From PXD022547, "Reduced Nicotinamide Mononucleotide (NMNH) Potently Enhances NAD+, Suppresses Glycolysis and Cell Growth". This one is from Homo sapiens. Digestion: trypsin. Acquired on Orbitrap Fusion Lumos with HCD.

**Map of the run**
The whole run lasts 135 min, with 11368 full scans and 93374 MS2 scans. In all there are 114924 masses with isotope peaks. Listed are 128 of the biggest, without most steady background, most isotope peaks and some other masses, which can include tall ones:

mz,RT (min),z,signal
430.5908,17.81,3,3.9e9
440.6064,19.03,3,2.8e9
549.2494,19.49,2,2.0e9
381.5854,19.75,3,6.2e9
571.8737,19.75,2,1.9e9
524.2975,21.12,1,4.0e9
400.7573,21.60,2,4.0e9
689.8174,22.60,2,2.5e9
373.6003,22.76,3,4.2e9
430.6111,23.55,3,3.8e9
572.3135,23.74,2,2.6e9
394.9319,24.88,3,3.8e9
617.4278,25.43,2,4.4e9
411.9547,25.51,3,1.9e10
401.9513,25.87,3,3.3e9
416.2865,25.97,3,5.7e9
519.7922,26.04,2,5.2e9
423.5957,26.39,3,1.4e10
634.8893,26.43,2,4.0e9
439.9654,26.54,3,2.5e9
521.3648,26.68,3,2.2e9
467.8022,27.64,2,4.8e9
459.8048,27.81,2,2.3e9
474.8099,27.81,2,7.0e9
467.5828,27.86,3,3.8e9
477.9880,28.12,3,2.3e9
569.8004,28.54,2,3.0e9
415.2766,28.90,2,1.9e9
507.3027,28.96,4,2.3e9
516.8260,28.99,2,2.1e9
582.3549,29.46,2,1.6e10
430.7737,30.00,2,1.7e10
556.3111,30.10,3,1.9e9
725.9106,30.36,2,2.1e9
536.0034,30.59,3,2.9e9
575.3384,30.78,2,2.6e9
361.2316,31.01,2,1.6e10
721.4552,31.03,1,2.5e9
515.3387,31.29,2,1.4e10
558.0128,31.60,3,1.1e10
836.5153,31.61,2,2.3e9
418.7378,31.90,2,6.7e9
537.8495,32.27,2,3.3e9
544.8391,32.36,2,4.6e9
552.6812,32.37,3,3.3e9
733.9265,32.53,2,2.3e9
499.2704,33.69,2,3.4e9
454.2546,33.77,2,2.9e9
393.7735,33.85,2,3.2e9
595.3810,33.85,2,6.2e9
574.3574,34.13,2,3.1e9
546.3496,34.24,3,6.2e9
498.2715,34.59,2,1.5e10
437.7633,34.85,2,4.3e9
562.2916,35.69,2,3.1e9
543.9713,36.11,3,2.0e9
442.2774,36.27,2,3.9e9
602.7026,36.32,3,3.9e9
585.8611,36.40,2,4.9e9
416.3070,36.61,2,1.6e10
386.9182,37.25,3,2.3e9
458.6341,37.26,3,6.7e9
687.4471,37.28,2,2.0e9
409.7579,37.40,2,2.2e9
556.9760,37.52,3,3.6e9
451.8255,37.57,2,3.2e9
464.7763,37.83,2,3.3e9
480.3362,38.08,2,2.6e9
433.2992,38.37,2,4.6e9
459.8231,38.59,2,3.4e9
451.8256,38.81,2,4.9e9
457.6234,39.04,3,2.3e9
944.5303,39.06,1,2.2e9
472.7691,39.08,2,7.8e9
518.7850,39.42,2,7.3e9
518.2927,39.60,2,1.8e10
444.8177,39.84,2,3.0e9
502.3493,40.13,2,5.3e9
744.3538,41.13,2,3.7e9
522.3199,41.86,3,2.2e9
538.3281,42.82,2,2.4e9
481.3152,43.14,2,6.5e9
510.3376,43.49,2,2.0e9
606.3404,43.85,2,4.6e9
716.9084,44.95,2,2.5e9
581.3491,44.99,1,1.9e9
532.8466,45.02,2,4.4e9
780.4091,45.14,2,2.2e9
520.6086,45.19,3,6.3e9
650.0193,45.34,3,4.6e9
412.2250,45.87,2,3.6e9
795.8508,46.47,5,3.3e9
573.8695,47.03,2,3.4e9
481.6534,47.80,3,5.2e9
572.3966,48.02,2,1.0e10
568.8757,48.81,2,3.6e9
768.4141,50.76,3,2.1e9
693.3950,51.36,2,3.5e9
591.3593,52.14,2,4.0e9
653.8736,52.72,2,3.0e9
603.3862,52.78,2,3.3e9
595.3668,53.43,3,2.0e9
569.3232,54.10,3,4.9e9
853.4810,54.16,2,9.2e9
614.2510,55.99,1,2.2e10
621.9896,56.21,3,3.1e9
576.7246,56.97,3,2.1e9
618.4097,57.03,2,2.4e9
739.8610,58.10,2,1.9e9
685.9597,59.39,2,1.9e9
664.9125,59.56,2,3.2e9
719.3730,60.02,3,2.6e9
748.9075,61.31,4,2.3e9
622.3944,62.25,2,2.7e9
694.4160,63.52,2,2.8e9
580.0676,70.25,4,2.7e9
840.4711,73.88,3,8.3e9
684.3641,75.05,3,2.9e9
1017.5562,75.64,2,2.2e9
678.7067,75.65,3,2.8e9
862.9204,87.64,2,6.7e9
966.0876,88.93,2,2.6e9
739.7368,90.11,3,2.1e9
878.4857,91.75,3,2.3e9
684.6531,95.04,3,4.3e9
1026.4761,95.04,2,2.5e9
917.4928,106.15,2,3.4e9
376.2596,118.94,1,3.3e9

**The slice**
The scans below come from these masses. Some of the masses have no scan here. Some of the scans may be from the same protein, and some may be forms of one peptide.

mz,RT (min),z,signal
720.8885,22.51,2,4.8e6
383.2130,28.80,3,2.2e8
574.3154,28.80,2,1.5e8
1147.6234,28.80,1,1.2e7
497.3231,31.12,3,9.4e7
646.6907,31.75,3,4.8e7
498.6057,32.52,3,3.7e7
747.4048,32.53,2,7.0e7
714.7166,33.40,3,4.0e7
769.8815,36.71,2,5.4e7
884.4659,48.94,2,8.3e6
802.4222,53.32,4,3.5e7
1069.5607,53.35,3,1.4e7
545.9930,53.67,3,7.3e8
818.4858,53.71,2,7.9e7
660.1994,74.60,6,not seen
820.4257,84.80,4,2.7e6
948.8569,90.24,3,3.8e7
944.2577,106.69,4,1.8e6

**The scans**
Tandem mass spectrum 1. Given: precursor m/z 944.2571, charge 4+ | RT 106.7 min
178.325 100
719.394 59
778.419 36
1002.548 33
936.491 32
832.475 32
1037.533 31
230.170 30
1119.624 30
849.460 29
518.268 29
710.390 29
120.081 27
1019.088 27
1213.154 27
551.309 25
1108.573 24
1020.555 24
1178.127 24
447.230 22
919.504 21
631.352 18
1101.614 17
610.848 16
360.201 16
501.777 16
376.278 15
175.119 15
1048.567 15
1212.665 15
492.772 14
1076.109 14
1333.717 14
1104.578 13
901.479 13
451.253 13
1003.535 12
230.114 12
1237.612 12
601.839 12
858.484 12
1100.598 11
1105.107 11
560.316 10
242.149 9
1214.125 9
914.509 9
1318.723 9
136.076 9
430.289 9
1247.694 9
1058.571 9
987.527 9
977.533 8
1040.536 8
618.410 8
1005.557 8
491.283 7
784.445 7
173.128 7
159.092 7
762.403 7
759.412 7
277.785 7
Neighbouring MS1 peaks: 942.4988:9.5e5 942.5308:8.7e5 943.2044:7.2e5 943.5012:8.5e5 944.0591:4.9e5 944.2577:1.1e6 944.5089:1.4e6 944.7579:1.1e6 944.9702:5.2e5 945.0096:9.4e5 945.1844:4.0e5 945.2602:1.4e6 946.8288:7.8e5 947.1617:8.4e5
Peaks accounted for: 175.119 -> y1 | 360.201 -> y3 | 447.230 -> y4 | 518.268 -> y5 | 631.352 -> y6 | 778.419 -> y7 | 849.460 -> y8 | 936.491 -> y9 | 1037.533 -> y10 | 1108.573 -> y11 | 1237.612 -> y12 | 1104.578 -> y19²⁺ | 1178.127 -> y20²⁺ | 491.283 -> b2 | 719.394 -> b4 | 832.475 -> b5 | 919.504 -> b6 | 1020.555 -> b7 | 1119.624 -> b8 | 1019.088 -> b14²⁺ | 1076.109 -> b15²⁺ | 1212.665 -> b18²⁺ | 1333.717 -> b20²⁺ | 1002.548 -> b7-H2O | 1003.535 -> b7-NH3 | 1101.614 -> b8-H2O | 230.114 -> int(TQ) | 120.081 -> imm F | 230.170 -> intact tag
Candidates, best first: {"(+229.16)-FNLDLSTVTQAFLK(+229.16)NSGELEATSAFLASGQR": "firm, 99%"}

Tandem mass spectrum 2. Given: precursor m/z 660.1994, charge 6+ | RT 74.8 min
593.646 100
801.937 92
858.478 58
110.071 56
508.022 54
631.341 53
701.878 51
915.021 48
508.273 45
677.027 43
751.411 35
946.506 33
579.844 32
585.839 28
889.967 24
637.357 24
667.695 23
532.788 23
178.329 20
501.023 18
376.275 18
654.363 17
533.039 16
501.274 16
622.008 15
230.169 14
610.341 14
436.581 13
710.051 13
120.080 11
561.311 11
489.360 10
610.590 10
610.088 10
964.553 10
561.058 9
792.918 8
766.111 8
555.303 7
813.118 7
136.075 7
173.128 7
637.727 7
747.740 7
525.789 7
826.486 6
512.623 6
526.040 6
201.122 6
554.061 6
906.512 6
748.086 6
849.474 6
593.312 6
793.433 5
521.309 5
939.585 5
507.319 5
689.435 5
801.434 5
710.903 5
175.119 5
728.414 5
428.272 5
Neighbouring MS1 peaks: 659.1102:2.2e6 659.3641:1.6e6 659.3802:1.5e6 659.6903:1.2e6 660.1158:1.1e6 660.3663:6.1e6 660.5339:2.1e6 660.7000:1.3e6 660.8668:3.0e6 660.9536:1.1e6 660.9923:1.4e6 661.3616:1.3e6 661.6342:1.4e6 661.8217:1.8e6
Peaks accounted for: 376.275 -> y1 | 489.360 -> y2 | 689.435 -> y4 | 579.844 -> y8²⁺ | 637.357 -> y9²⁺ | 701.878 -> y10²⁺ | 751.411 -> y11²⁺ | 501.274 -> y11³⁺ | 801.937 -> y12²⁺ | 858.478 -> y13²⁺ | 915.021 -> y14²⁺ | 964.553 -> y15²⁺ | 428.272 -> b4²⁺ | 585.839 -> b6²⁺ | 654.363 -> b7²⁺ | 436.581 -> b7³⁺ | 710.903 -> b8²⁺ | 555.303 -> b10³⁺ | 889.967 -> b11²⁺ | 593.646 -> b11³⁺ | 946.506 -> b12²⁺ | 631.341 -> b12³⁺ | 677.027 -> b13³⁺ | 710.051 -> b14³⁺ | 747.740 -> b15³⁺ | 849.474 -> y13-H2O²⁺ | 906.512 -> y14-NH3²⁺ | 173.128 -> int(TV-CO) | 201.122 -> int(TV) | 110.071 -> imm H | 230.169 -> intact tag
Candidates, best first: {"(+229.16)-GK(+229.16)PNWEHLNEDLHVLITVEDAQNRAEIK(+229.16)": "firm, 99%"}

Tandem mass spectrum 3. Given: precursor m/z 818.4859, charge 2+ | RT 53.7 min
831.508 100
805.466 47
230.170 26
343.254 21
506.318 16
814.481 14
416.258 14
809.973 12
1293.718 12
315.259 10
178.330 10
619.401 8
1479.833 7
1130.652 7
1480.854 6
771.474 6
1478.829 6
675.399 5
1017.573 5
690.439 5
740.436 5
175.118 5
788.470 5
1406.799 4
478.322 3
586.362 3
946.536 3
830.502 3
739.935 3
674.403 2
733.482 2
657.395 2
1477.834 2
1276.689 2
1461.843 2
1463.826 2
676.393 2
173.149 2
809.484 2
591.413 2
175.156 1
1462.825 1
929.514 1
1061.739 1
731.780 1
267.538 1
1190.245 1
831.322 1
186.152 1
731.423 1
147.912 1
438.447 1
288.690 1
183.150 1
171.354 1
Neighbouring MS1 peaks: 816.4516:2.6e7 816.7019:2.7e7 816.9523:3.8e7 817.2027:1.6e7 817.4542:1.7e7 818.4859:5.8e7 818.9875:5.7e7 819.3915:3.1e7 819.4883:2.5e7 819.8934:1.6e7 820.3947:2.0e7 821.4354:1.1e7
Peaks accounted for: 175.118 -> y1 | 831.508 -> y5 | 416.258 -> y5²⁺ | 946.536 -> y6 | 1017.573 -> y7 | 1130.652 -> y8 | 1293.718 -> y9 | 343.254 -> b1 | 506.318 -> b2 | 619.401 -> b3 | 690.439 -> b4 | 805.466 -> b5 | 1461.843 -> b9 | 814.481 -> y5-NH3 | 929.514 -> y6-NH3 | 1276.689 -> y9-NH3 | 315.259 -> a1 | 478.322 -> a2 | 591.413 -> a3 | 809.484 -> p-H2O²⁺ | 809.973 -> p-NH3²⁺ | 586.362 -> int(PMK(+229.16)) | 657.395 -> int(PMK(+229.16)A) | 230.170 -> intact tag
Candidates, best first: {"(+229.16)-LYLADPMK(+229.16)AR": "firm, 99%"}

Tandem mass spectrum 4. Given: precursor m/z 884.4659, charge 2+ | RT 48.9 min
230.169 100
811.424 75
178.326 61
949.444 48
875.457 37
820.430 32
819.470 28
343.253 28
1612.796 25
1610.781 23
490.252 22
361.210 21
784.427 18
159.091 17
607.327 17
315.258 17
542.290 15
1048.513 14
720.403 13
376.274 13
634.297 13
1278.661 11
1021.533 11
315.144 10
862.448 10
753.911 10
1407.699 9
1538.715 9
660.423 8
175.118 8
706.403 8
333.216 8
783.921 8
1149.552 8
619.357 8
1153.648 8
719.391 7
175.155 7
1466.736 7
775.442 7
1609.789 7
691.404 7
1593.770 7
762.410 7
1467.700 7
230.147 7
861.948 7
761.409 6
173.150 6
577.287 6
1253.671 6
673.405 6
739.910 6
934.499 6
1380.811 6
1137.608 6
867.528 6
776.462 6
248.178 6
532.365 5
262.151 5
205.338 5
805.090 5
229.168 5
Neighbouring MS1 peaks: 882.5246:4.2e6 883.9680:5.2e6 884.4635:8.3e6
Peaks accounted for: 619.357 -> y3 | 720.403 -> y4 | 819.470 -> y5 | 934.499 -> y6 | 1021.533 -> y7 | 1278.661 -> y10 | 1407.699 -> y11 | 361.210 -> b1 | 490.252 -> b2 | 577.287 -> b3 | 634.297 -> b4 | 949.444 -> b7 | 1048.513 -> b8 | 1149.552 -> b9 | 753.911 -> b10²⁺ | 811.424 -> b11²⁺ | 333.216 -> a1 | 875.457 -> p-H2O²⁺ | 673.405 -> int(DVTK(+229.16)) | 230.169 -> intact tag
Candidates, best first: {"(+229.16)-MESGLSDVTK(+229.16)DQ": "firm, 99%"}

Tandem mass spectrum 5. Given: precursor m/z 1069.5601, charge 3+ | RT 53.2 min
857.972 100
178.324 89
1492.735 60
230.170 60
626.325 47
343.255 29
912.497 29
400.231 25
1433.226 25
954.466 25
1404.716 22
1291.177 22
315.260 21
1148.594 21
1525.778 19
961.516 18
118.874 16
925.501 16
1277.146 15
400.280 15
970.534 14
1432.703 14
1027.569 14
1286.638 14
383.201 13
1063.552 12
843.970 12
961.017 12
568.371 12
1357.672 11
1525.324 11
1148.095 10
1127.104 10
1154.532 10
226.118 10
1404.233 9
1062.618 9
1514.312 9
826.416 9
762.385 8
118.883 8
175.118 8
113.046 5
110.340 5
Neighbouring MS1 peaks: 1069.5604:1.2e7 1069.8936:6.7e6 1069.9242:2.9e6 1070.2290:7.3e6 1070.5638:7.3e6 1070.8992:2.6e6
Peaks accounted for: 175.118 -> y1 | 400.231 -> y3 | 626.325 -> y5 | 826.416 -> y7 | 954.466 -> y9 | 1154.532 -> y11 | 1492.735 -> y15 | 925.501 -> y16²⁺ | 961.017 -> y17²⁺ | 1148.095 -> y21²⁺ | 1432.703 -> y28²⁺ | 343.255 -> b1 | 400.280 -> b2 | 568.371 -> b4 | 912.497 -> b8 | 1286.638 -> b12 | 1357.672 -> b13 | 857.972 -> b14²⁺ | 970.534 -> b17²⁺ | 1127.104 -> b20²⁺ | 1291.177 -> b24²⁺ | 1404.233 -> b26²⁺ | 383.201 -> y3-NH3 | 961.516 -> b17-H2O²⁺ | 315.260 -> a1 | 1063.552 -> p-H2O³⁺ | 226.118 -> int(PQ) | 230.170 -> intact tag | 1148.594 -> y21²⁺ 13C
Candidates, best first: {"(+229.16)-LGPASAADTGSEAK(+229.16)PGALAEGAAEPEPQR": "firm, 99%"}

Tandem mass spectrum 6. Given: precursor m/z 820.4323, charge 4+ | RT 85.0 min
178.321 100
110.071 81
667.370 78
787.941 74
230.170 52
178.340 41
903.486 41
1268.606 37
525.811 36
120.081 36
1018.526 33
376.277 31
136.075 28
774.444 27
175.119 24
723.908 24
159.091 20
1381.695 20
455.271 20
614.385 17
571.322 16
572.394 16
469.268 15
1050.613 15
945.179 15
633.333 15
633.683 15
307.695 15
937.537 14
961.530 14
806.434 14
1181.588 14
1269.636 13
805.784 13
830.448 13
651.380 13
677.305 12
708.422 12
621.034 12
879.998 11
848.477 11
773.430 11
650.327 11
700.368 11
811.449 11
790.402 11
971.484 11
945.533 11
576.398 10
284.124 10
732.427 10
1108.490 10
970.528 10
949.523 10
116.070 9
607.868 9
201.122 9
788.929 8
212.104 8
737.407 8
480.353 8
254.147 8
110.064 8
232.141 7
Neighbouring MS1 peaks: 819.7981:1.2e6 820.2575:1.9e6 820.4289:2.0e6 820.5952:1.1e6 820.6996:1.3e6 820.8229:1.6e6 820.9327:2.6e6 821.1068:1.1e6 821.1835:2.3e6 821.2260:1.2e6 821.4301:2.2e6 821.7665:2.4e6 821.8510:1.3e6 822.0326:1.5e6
Peaks accounted for: 175.119 -> y1 | 774.444 -> y7 | 903.486 -> y8 | 1018.526 -> y9 | 1181.588 -> y10 | 1268.606 -> y11 | 1381.695 -> y12 | 614.385 -> b3 | 307.695 -> b3²⁺ | 937.537 -> b6 | 469.268 -> b6²⁺ | 1050.613 -> b7 | 525.811 -> b7²⁺ | 667.370 -> b10²⁺ | 723.908 -> b11²⁺ | 787.941 -> b12²⁺ | 571.322 -> b13³⁺ | 949.523 -> b14²⁺ | 633.333 -> b14³⁺ | 201.122 -> int(IS) | 284.124 -> int(PAD) | 110.071 -> imm H | 136.075 -> imm Y | 159.091 -> imm W | 230.170 -> intact tag
Candidates, best first: {"(+229.16)-RVEPPELPADLQHWISYN(+0.98)EASSQLLR": "firm, 99%"}

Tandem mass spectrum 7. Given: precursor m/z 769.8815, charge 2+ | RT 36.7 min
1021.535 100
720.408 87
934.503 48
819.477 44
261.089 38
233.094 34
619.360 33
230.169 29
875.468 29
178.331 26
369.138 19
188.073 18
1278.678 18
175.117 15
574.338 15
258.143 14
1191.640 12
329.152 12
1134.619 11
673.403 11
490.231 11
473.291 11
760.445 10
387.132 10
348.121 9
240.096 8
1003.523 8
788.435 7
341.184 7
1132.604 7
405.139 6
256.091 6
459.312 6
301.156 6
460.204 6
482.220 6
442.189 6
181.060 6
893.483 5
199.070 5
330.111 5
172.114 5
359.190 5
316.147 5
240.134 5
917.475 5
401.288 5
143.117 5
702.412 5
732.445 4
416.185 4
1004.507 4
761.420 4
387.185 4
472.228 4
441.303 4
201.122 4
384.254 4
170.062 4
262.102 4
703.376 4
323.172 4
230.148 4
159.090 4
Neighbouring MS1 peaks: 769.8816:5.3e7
Relative to scan 4, the neutral mass is about 229.17 Da lighter. Shared peaks include scan 4's y3, y4, y5, y6, y7 and y10. Moved by the same mass: scan 4's b2 to 261.089, b3 to 348.121, b4 to 405.139.
Peaks accounted for: 262.102 -> y2 | 619.360 -> y3 | 720.408 -> y4 | 819.477 -> y5 | 934.503 -> y6 | 1021.535 -> y7 | 1134.619 -> y8 | 1191.640 -> y9 | 1278.678 -> y10 | 261.089 -> b2 | 348.121 -> b3 | 405.139 -> b4 | 703.376 -> y4-NH3 | 917.475 -> y6-NH3 | 1003.523 -> y7-H2O | 1004.507 -> y7-NH3 | 330.111 -> b3-H2O | 387.132 -> b4-H2O | 233.094 -> a2 | 201.122 -> int(LS) | 240.134 -> int(SGL-H2O) | 258.143 -> int(SGL) | 316.147 -> int(LSD) | 387.185 -> int(ESGL) | 441.303 -> int(TK(+229.16)-H2O) | 459.312 -> int(TK(+229.16)) | 473.291 -> int(K(+229.16)D) | 574.338 -> int(TK(+229.16)D) | 673.403 -> int(DVTK(+229.16)) | 230.169 -> intact tag
Candidates, best first: {"MESGLSDVTK(+229.16)DQ": "firm, 99%"}

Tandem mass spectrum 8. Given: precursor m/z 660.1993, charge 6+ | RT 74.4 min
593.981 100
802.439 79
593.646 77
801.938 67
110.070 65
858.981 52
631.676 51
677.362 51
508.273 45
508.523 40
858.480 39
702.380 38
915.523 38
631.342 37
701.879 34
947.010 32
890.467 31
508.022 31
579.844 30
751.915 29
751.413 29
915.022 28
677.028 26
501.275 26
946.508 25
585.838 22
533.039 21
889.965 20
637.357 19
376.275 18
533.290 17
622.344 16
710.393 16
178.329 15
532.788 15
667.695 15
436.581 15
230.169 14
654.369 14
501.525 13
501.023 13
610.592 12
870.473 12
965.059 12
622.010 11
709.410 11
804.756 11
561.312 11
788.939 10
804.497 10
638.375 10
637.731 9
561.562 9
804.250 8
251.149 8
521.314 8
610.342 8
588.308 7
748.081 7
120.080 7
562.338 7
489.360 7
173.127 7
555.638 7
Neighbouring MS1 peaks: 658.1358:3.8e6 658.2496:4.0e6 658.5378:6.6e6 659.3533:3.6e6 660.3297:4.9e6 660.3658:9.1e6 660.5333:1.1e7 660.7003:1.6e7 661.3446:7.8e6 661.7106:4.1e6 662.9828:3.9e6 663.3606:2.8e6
Same precursor as scan 2 and at about the same time. The peaks in common include scan 2's y8²⁺, y9²⁺, y10²⁺, y11²⁺, y11³⁺, y12²⁺, y13²⁺ and y14²⁺.
Peaks accounted for: 376.275 -> y1 | 489.360 -> y2 | 579.844 -> y8²⁺ | 637.357 -> y9²⁺ | 701.879 -> y10²⁺ | 751.413 -> y11²⁺ | 501.275 -> y11³⁺ | 801.938 -> y12²⁺ | 858.480 -> y13²⁺ | 915.022 -> y14²⁺ | 521.314 -> b5²⁺ | 585.838 -> b6²⁺ | 654.369 -> b7²⁺ | 436.581 -> b7³⁺ | 889.965 -> b11²⁺ | 593.646 -> b11³⁺ | 946.508 -> b12²⁺ | 631.342 -> b12³⁺ | 677.028 -> b13³⁺ | 110.070 -> imm H | 230.169 -> intact tag | 593.981 -> b11³⁺ 13C | 631.676 -> b12³⁺ 13C | 677.362 -> b13³⁺ 13C | 702.380 -> y10²⁺ 13C | 751.915 -> y11²⁺ 13C | 802.439 -> y12²⁺ 13C | 858.981 -> y13²⁺ 13C | 890.467 -> b11²⁺ 13C | 915.523 -> y14²⁺ 13C | 947.010 -> b12²⁺ 13C
Candidates, best first: {"(+229.16)-GK(+229.16)PNWEHLNEDLHVLITVEDAQNRAEIK(+229.16)": "firm, 99%"}

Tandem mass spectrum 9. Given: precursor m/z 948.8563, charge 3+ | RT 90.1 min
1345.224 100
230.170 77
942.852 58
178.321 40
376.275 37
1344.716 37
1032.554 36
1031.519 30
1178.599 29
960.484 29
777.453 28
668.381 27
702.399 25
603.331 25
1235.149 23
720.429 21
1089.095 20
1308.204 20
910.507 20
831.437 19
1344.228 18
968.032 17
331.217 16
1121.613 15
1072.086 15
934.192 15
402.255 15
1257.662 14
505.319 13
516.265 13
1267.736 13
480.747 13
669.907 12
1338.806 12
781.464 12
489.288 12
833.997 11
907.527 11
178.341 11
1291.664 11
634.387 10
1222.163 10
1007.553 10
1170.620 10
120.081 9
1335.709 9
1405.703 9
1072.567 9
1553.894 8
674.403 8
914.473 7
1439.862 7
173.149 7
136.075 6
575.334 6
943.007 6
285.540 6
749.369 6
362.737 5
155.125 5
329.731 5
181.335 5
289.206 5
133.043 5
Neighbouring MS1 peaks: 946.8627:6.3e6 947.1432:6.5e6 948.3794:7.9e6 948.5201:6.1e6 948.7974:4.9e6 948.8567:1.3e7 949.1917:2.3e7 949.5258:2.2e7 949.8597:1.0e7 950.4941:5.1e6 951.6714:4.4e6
Peaks accounted for: 376.275 -> y1 | 505.319 -> y2 | 668.381 -> y3 | 781.464 -> y4 | 910.507 -> y5 | 634.387 -> y6²⁺ | 1338.806 -> y7 | 669.907 -> y7²⁺ | 1439.862 -> y8 | 720.429 -> y8²⁺ | 1553.894 -> y9 | 777.453 -> y9²⁺ | 833.997 -> y10²⁺ | 907.527 -> y11²⁺ | 1007.553 -> y13²⁺ | 1072.086 -> y14²⁺ | 1121.613 -> y15²⁺ | 1222.163 -> y17²⁺ | 1257.662 -> y18²⁺ | 331.217 -> b1 | 402.255 -> b2 | 489.288 -> b3 | 603.331 -> b4 | 702.399 -> b5 | 831.437 -> b6 | 960.484 -> b7 | 1031.519 -> b8 | 1178.599 -> b9 | 1291.664 -> b10 | 1405.703 -> b11 | 968.032 -> b14²⁺ | 1032.554 -> b15²⁺ | 1089.095 -> b16²⁺ | 1170.620 -> b17²⁺ | 1235.149 -> b18²⁺ | 575.334 -> a4 | 674.403 -> a5 | 942.852 -> p-H2O³⁺ | 120.081 -> imm F | 136.075 -> imm Y | 230.170 -> intact tag
Candidates, best first: {"(+229.16)-TASNVEEAFINTAK(+229.16)EIYEK(+229.16)": "firm, 99%"}

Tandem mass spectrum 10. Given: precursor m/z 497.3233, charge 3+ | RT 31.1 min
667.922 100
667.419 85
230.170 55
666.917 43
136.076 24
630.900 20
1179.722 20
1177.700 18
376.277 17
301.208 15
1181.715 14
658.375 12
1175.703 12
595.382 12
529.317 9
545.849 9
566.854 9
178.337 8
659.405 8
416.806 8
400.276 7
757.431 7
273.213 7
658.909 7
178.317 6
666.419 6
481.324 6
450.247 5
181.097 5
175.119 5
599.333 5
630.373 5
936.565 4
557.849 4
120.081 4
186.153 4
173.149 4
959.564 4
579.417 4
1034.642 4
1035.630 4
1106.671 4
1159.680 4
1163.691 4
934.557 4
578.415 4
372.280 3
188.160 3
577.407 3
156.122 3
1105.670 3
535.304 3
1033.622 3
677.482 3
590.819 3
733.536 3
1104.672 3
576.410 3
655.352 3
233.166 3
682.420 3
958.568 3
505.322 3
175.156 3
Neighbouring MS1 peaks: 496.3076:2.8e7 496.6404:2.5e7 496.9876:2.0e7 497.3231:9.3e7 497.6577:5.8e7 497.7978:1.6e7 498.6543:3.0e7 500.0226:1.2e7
Peaks accounted for: 376.277 -> y1 | 733.536 -> y2 | 416.806 -> y3²⁺ | 481.324 -> y4²⁺ | 545.849 -> y5²⁺ | 595.382 -> y6²⁺ | 301.208 -> b1 | 400.276 -> b2 | 529.317 -> b3 | 757.431 -> b5 | 557.849 -> b6²⁺ | 273.213 -> a1 | 372.280 -> a2 | 230.170 -> intact tag
Candidates, best first: {"(+229.16)-AVEEVK(+229.16)K(+229.16)": "firm, 99%"}

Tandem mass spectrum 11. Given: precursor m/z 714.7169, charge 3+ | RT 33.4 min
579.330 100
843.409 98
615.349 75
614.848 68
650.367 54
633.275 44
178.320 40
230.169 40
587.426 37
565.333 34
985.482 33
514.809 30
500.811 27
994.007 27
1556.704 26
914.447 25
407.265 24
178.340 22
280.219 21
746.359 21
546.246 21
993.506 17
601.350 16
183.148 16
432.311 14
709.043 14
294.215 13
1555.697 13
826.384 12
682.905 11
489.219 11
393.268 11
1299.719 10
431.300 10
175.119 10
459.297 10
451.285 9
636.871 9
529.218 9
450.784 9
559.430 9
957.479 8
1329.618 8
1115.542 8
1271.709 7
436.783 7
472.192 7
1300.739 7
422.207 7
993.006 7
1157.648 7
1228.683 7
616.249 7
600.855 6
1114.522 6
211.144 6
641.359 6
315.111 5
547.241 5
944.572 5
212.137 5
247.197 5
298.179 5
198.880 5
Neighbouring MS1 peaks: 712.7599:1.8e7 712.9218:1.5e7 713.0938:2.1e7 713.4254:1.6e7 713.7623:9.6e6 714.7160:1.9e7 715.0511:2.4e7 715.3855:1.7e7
Peaks accounted for: 175.119 -> y1 | 489.219 -> y4 | 546.246 -> y5 | 633.275 -> y6 | 746.359 -> y7 | 843.409 -> y8 | 422.207 -> y8²⁺ | 914.447 -> y9 | 985.482 -> y10 | 1114.522 -> y11 | 1329.618 -> y13 | 1555.697 -> y15 | 587.426 -> b1 | 294.215 -> b1²⁺ | 407.265 -> b3²⁺ | 450.784 -> b4²⁺ | 514.809 -> b5²⁺ | 1157.648 -> b6 | 579.330 -> b6²⁺ | 1228.683 -> b7 | 614.848 -> b7²⁺ | 1299.719 -> b8 | 650.367 -> b8²⁺ | 472.192 -> y4-NH3 | 529.218 -> y5-NH3 | 616.249 -> y6-NH3 | 826.384 -> y8-NH3 | 641.359 -> b8-H2O²⁺ | 559.430 -> a1 | 709.043 -> p-NH3³⁺ | 183.148 -> int(PL-CO) | 211.144 -> int(PL) | 315.111 -> int(GPC(+57.02)) | 230.169 -> intact tag | 451.285 -> b4²⁺ 13C | 615.349 -> b7²⁺ 13C
Candidates, best first: {"(+229.16)-K(+229.16)PESQEAAPLSGPC(+57.02)GR": "firm, 99%"}

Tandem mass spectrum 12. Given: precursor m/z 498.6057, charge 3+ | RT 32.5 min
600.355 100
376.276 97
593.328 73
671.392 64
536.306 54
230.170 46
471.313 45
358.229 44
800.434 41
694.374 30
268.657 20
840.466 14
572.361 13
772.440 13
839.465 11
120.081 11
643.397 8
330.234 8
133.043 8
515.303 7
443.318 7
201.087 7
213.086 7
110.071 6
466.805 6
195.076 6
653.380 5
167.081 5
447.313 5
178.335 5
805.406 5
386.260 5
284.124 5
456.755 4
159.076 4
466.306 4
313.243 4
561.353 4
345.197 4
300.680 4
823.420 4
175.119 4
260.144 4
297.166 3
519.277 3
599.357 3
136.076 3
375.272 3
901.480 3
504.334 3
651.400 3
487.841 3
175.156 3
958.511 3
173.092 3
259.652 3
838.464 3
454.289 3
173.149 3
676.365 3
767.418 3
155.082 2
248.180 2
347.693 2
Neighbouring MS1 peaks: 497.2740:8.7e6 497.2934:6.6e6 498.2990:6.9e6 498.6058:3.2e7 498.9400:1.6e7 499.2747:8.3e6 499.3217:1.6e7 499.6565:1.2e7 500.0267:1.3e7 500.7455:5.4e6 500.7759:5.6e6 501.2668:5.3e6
Peaks accounted for: 376.276 -> y1 | 536.306 -> y2 | 268.657 -> y2²⁺ | 593.328 -> y3 | 297.166 -> y3²⁺ | 694.374 -> y4 | 347.693 -> y4²⁺ | 823.420 -> y5 | 358.229 -> b1 | 471.313 -> b2 | 600.355 -> b3 | 671.392 -> b4 | 800.434 -> b5 | 901.480 -> b6 | 958.511 -> b7 | 519.277 -> y2-NH3 | 260.144 -> y2-NH3²⁺ | 676.365 -> y4-H2O | 805.406 -> y5-H2O | 454.289 -> b2-NH3 | 653.380 -> b4-H2O | 330.234 -> a1 | 443.318 -> a2 | 572.361 -> a3 | 643.397 -> a4 | 772.440 -> a5 | 159.076 -> int(TG) | 173.092 -> int(EA-CO) | 201.087 -> int(EA) | 133.043 -> imm C(cam) | 230.170 -> intact tag
Candidates, best first: {"(+229.16)-QLEAETGC(+57.02)K(+229.16)": "firm, 99%"}

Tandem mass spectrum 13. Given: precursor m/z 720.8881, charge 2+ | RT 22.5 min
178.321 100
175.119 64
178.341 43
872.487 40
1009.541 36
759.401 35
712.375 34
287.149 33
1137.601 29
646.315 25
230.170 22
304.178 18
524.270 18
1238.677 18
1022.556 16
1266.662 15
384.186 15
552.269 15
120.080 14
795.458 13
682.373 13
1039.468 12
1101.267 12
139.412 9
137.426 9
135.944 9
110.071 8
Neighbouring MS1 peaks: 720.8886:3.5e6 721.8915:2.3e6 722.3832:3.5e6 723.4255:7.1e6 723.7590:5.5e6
Peaks accounted for: 175.119 -> y1 | 646.315 -> y6 | 759.401 -> y7 | 872.487 -> y8 | 1009.541 -> y9 | 304.178 -> b2 | 682.373 -> b5 | 795.458 -> b6 | 1137.601 -> b10 | 1266.662 -> b11 | 384.186 -> y3-NH3 | 287.149 -> b2-NH3 | 552.269 -> b4-NH3 | 1022.556 -> b9-H2O | 712.375 -> p-NH3²⁺ | 110.071 -> imm H | 120.080 -> imm F
Candidates, best first: {"FRQHLLGTSPER": "firm, 99%"}

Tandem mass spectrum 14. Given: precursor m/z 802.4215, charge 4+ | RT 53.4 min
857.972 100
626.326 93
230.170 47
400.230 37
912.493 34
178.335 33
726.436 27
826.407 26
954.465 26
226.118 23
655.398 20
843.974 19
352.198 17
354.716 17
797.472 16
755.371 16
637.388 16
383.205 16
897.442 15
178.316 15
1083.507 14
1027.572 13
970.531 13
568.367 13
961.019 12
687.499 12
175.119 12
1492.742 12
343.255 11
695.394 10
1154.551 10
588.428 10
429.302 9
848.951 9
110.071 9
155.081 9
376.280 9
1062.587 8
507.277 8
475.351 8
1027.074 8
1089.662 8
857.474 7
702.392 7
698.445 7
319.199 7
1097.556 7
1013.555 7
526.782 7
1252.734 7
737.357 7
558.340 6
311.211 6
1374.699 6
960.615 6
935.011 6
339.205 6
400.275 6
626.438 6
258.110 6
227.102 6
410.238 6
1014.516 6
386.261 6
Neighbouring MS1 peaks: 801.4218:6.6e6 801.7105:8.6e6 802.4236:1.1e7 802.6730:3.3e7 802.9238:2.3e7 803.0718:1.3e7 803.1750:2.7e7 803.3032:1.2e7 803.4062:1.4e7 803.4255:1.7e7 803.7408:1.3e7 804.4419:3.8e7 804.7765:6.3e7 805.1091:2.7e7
Same neutral mass as scan 5, at another charge and at about the same time. Shared peaks include that scan's y1, y3, y5, y7, y9, y11, y15 and y17²⁺.
Peaks accounted for: 175.119 -> y1 | 400.230 -> y3 | 626.326 -> y5 | 755.371 -> y6 | 826.407 -> y7 | 897.442 -> y8 | 954.465 -> y9 | 1083.507 -> y10 | 1154.551 -> y11 | 1492.742 -> y15 | 961.019 -> y17²⁺ | 343.255 -> b1 | 400.275 -> b2 | 568.367 -> b4 | 655.398 -> b5 | 726.436 -> b6 | 797.472 -> b7 | 912.493 -> b8 | 1013.555 -> b9 | 857.972 -> b14²⁺ | 935.011 -> b16²⁺ | 970.531 -> b17²⁺ | 1027.074 -> b18²⁺ | 1062.587 -> b19²⁺ | 383.205 -> y3-NH3 | 737.357 -> y6-H2O | 637.388 -> b5-H2O | 698.445 -> a6 | 155.081 -> int(GP) | 226.118 -> int(PQ) | 227.102 -> int(EP) | 258.110 -> int(AAD) | 339.205 -> int(PGAL) | 410.238 -> int(PGALA) | 429.302 -> int(AK(+229.16)) | 230.170 -> intact tag | 1027.572 -> b18²⁺ 13C
Candidates, best first: {"(+229.16)-LGPASAADTGSEAK(+229.16)PGALAEGAAEPEPQR": "firm, 99%"}

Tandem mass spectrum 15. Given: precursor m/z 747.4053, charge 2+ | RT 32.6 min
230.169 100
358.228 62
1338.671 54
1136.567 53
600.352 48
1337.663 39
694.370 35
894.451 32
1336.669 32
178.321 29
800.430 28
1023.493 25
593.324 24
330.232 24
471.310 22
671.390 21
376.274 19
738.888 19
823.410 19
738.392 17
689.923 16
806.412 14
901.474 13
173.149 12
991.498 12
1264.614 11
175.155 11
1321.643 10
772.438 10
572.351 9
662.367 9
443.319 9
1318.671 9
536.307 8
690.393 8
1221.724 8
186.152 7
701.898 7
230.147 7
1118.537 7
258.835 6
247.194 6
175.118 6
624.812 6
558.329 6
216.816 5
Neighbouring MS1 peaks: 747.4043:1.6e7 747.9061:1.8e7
Same neutral mass as scan 12, in a different charge state and at about the same time. Shared peaks include scan 12's b4, b5, b6, y1, y2, y3, y4 and y5.
Peaks accounted for: 376.274 -> y1 | 536.307 -> y2 | 593.324 -> y3 | 694.370 -> y4 | 823.410 -> y5 | 894.451 -> y6 | 1023.493 -> y7 | 1136.567 -> y8 | 358.228 -> b1 | 471.310 -> b2 | 600.352 -> b3 | 671.390 -> b4 | 800.430 -> b5 | 901.474 -> b6 | 1118.537 -> b8 | 330.232 -> a1 | 443.319 -> a2 | 572.351 -> a3 | 772.438 -> a5 | 738.392 -> p-H2O²⁺ | 738.888 -> p-NH3²⁺ | 230.169 -> intact tag
Candidates, best first: {"(+229.16)-QLEAETGC(+57.02)K(+229.16)": "firm, 99%"}

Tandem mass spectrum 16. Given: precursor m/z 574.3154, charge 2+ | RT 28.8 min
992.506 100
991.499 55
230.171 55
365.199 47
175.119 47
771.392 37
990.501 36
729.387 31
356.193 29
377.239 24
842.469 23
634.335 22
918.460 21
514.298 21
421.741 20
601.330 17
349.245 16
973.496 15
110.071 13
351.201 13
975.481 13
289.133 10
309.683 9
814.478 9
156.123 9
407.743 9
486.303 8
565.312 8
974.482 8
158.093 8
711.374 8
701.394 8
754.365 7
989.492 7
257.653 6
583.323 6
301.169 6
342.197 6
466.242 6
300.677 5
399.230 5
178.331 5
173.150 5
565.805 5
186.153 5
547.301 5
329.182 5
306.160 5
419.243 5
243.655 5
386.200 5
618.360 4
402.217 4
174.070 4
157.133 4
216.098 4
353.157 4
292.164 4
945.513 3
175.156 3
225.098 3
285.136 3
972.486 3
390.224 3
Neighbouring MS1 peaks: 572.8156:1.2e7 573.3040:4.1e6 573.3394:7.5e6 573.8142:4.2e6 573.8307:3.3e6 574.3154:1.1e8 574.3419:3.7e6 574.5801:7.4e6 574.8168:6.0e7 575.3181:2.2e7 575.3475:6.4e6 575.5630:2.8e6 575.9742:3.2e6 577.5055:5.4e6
Peaks accounted for: 175.119 -> y1 | 306.160 -> y2 | 419.243 -> y3 | 547.301 -> y4 | 634.335 -> y5 | 771.392 -> y6 | 386.200 -> y6²⁺ | 377.239 -> b1 | 514.298 -> b2 | 601.330 -> b3 | 729.387 -> b4 | 365.199 -> b4²⁺ | 842.469 -> b5 | 421.741 -> b5²⁺ | 158.093 -> y1-NH3 | 289.133 -> y2-NH3 | 402.217 -> y3-NH3 | 754.365 -> y6-NH3 | 583.323 -> b3-H2O | 711.374 -> b4-H2O | 356.193 -> b4-H2O²⁺ | 349.245 -> a1 | 486.303 -> a2 | 701.394 -> a4 | 814.478 -> a5 | 565.312 -> p-H2O²⁺ | 565.805 -> p-NH3²⁺ | 216.098 -> int(SQ) | 225.098 -> int(HS) | 329.182 -> int(SQL) | 353.157 -> int(HSQ) | 466.242 -> int(HSQL) | 110.071 -> imm H | 230.171 -> intact tag
Candidates, best first: {"(+229.16)-FHSQLMR": "firm, 99%"}

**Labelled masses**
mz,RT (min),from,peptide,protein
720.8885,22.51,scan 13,FRQHLLGTSPER,THEM6
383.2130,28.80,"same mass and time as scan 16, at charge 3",(+229.16)-FHSQLMR,SRP9
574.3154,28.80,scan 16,(+229.16)-FHSQLMR,SRP9
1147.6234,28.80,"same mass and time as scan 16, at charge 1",(+229.16)-FHSQLMR,SRP9
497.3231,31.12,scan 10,(+229.16)-AVEEVK(+229.16)K(+229.16),QKI
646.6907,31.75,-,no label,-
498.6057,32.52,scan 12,(+229.16)-QLEAETGC(+57.02)K(+229.16),QKI
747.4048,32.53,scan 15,(+229.16)-QLEAETGC(+57.02)K(+229.16),QKI
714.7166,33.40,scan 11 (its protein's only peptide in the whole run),(+229.16)-K(+229.16)PESQEAAPLSGPC(+57.02)GR,PRSS21 (rests on one peptide)
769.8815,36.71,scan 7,MESGLSDVTK(+229.16)DQ,THEM6
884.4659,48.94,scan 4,(+229.16)-MESGLSDVTK(+229.16)DQ,THEM6
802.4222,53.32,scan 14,(+229.16)-LGPASAADTGSEAK(+229.16)PGALAEGAAEPEPQR,TERF2IP
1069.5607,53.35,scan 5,(+229.16)-LGPASAADTGSEAK(+229.16)PGALAEGAAEPEPQR,TERF2IP
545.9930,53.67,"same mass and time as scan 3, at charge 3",(+229.16)-LYLADPMK(+229.16)AR,SRP9
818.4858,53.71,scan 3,(+229.16)-LYLADPMK(+229.16)AR,SRP9
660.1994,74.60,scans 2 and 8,(+229.16)-GK(+229.16)PNWEHLNEDLHVLITVEDAQNRAEIK(+229.16),QKI
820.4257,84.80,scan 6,(+229.16)-RVEPPELPADLQHWISYN(+0.98)EASSQLLR,THEM6
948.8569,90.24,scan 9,(+229.16)-TASNVEEAFINTAK(+229.16)EIYEK(+229.16),RAB2A
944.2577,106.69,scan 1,(+229.16)-FNLDLSTVTQAFLK(+229.16)NSGELEATSAFLASGQR,TERF2IP

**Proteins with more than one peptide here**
- Scans 1, 5 and 14: 2 peptides of Telomeric repeat-binding factor 2-interacting protein 1 (TERF2IP, Q9NYB0). These scans cover residues 101-129 and 325-355 of its 399 residues.
- Scans 2, 8, 10, 12 and 15: 3 peptides of KH domain-containing RNA-binding protein QKI (QKI, Q96PU8). These scans cover residues 112-120, 140-167 and 171-177 of its 341 residues.
- Scans 3 and 16: 2 peptides of Signal recognition particle 9 kDa protein (SRP9, P49458). These scans cover residues 17-26 and 65-71 of its 86 residues.
- Scans 4, 6, 7 and 13: 3 peptides of Protein THEM6 (THEM6, Q8WUY1). These scans cover residues 151-162 and 171-208 of its 208 residues.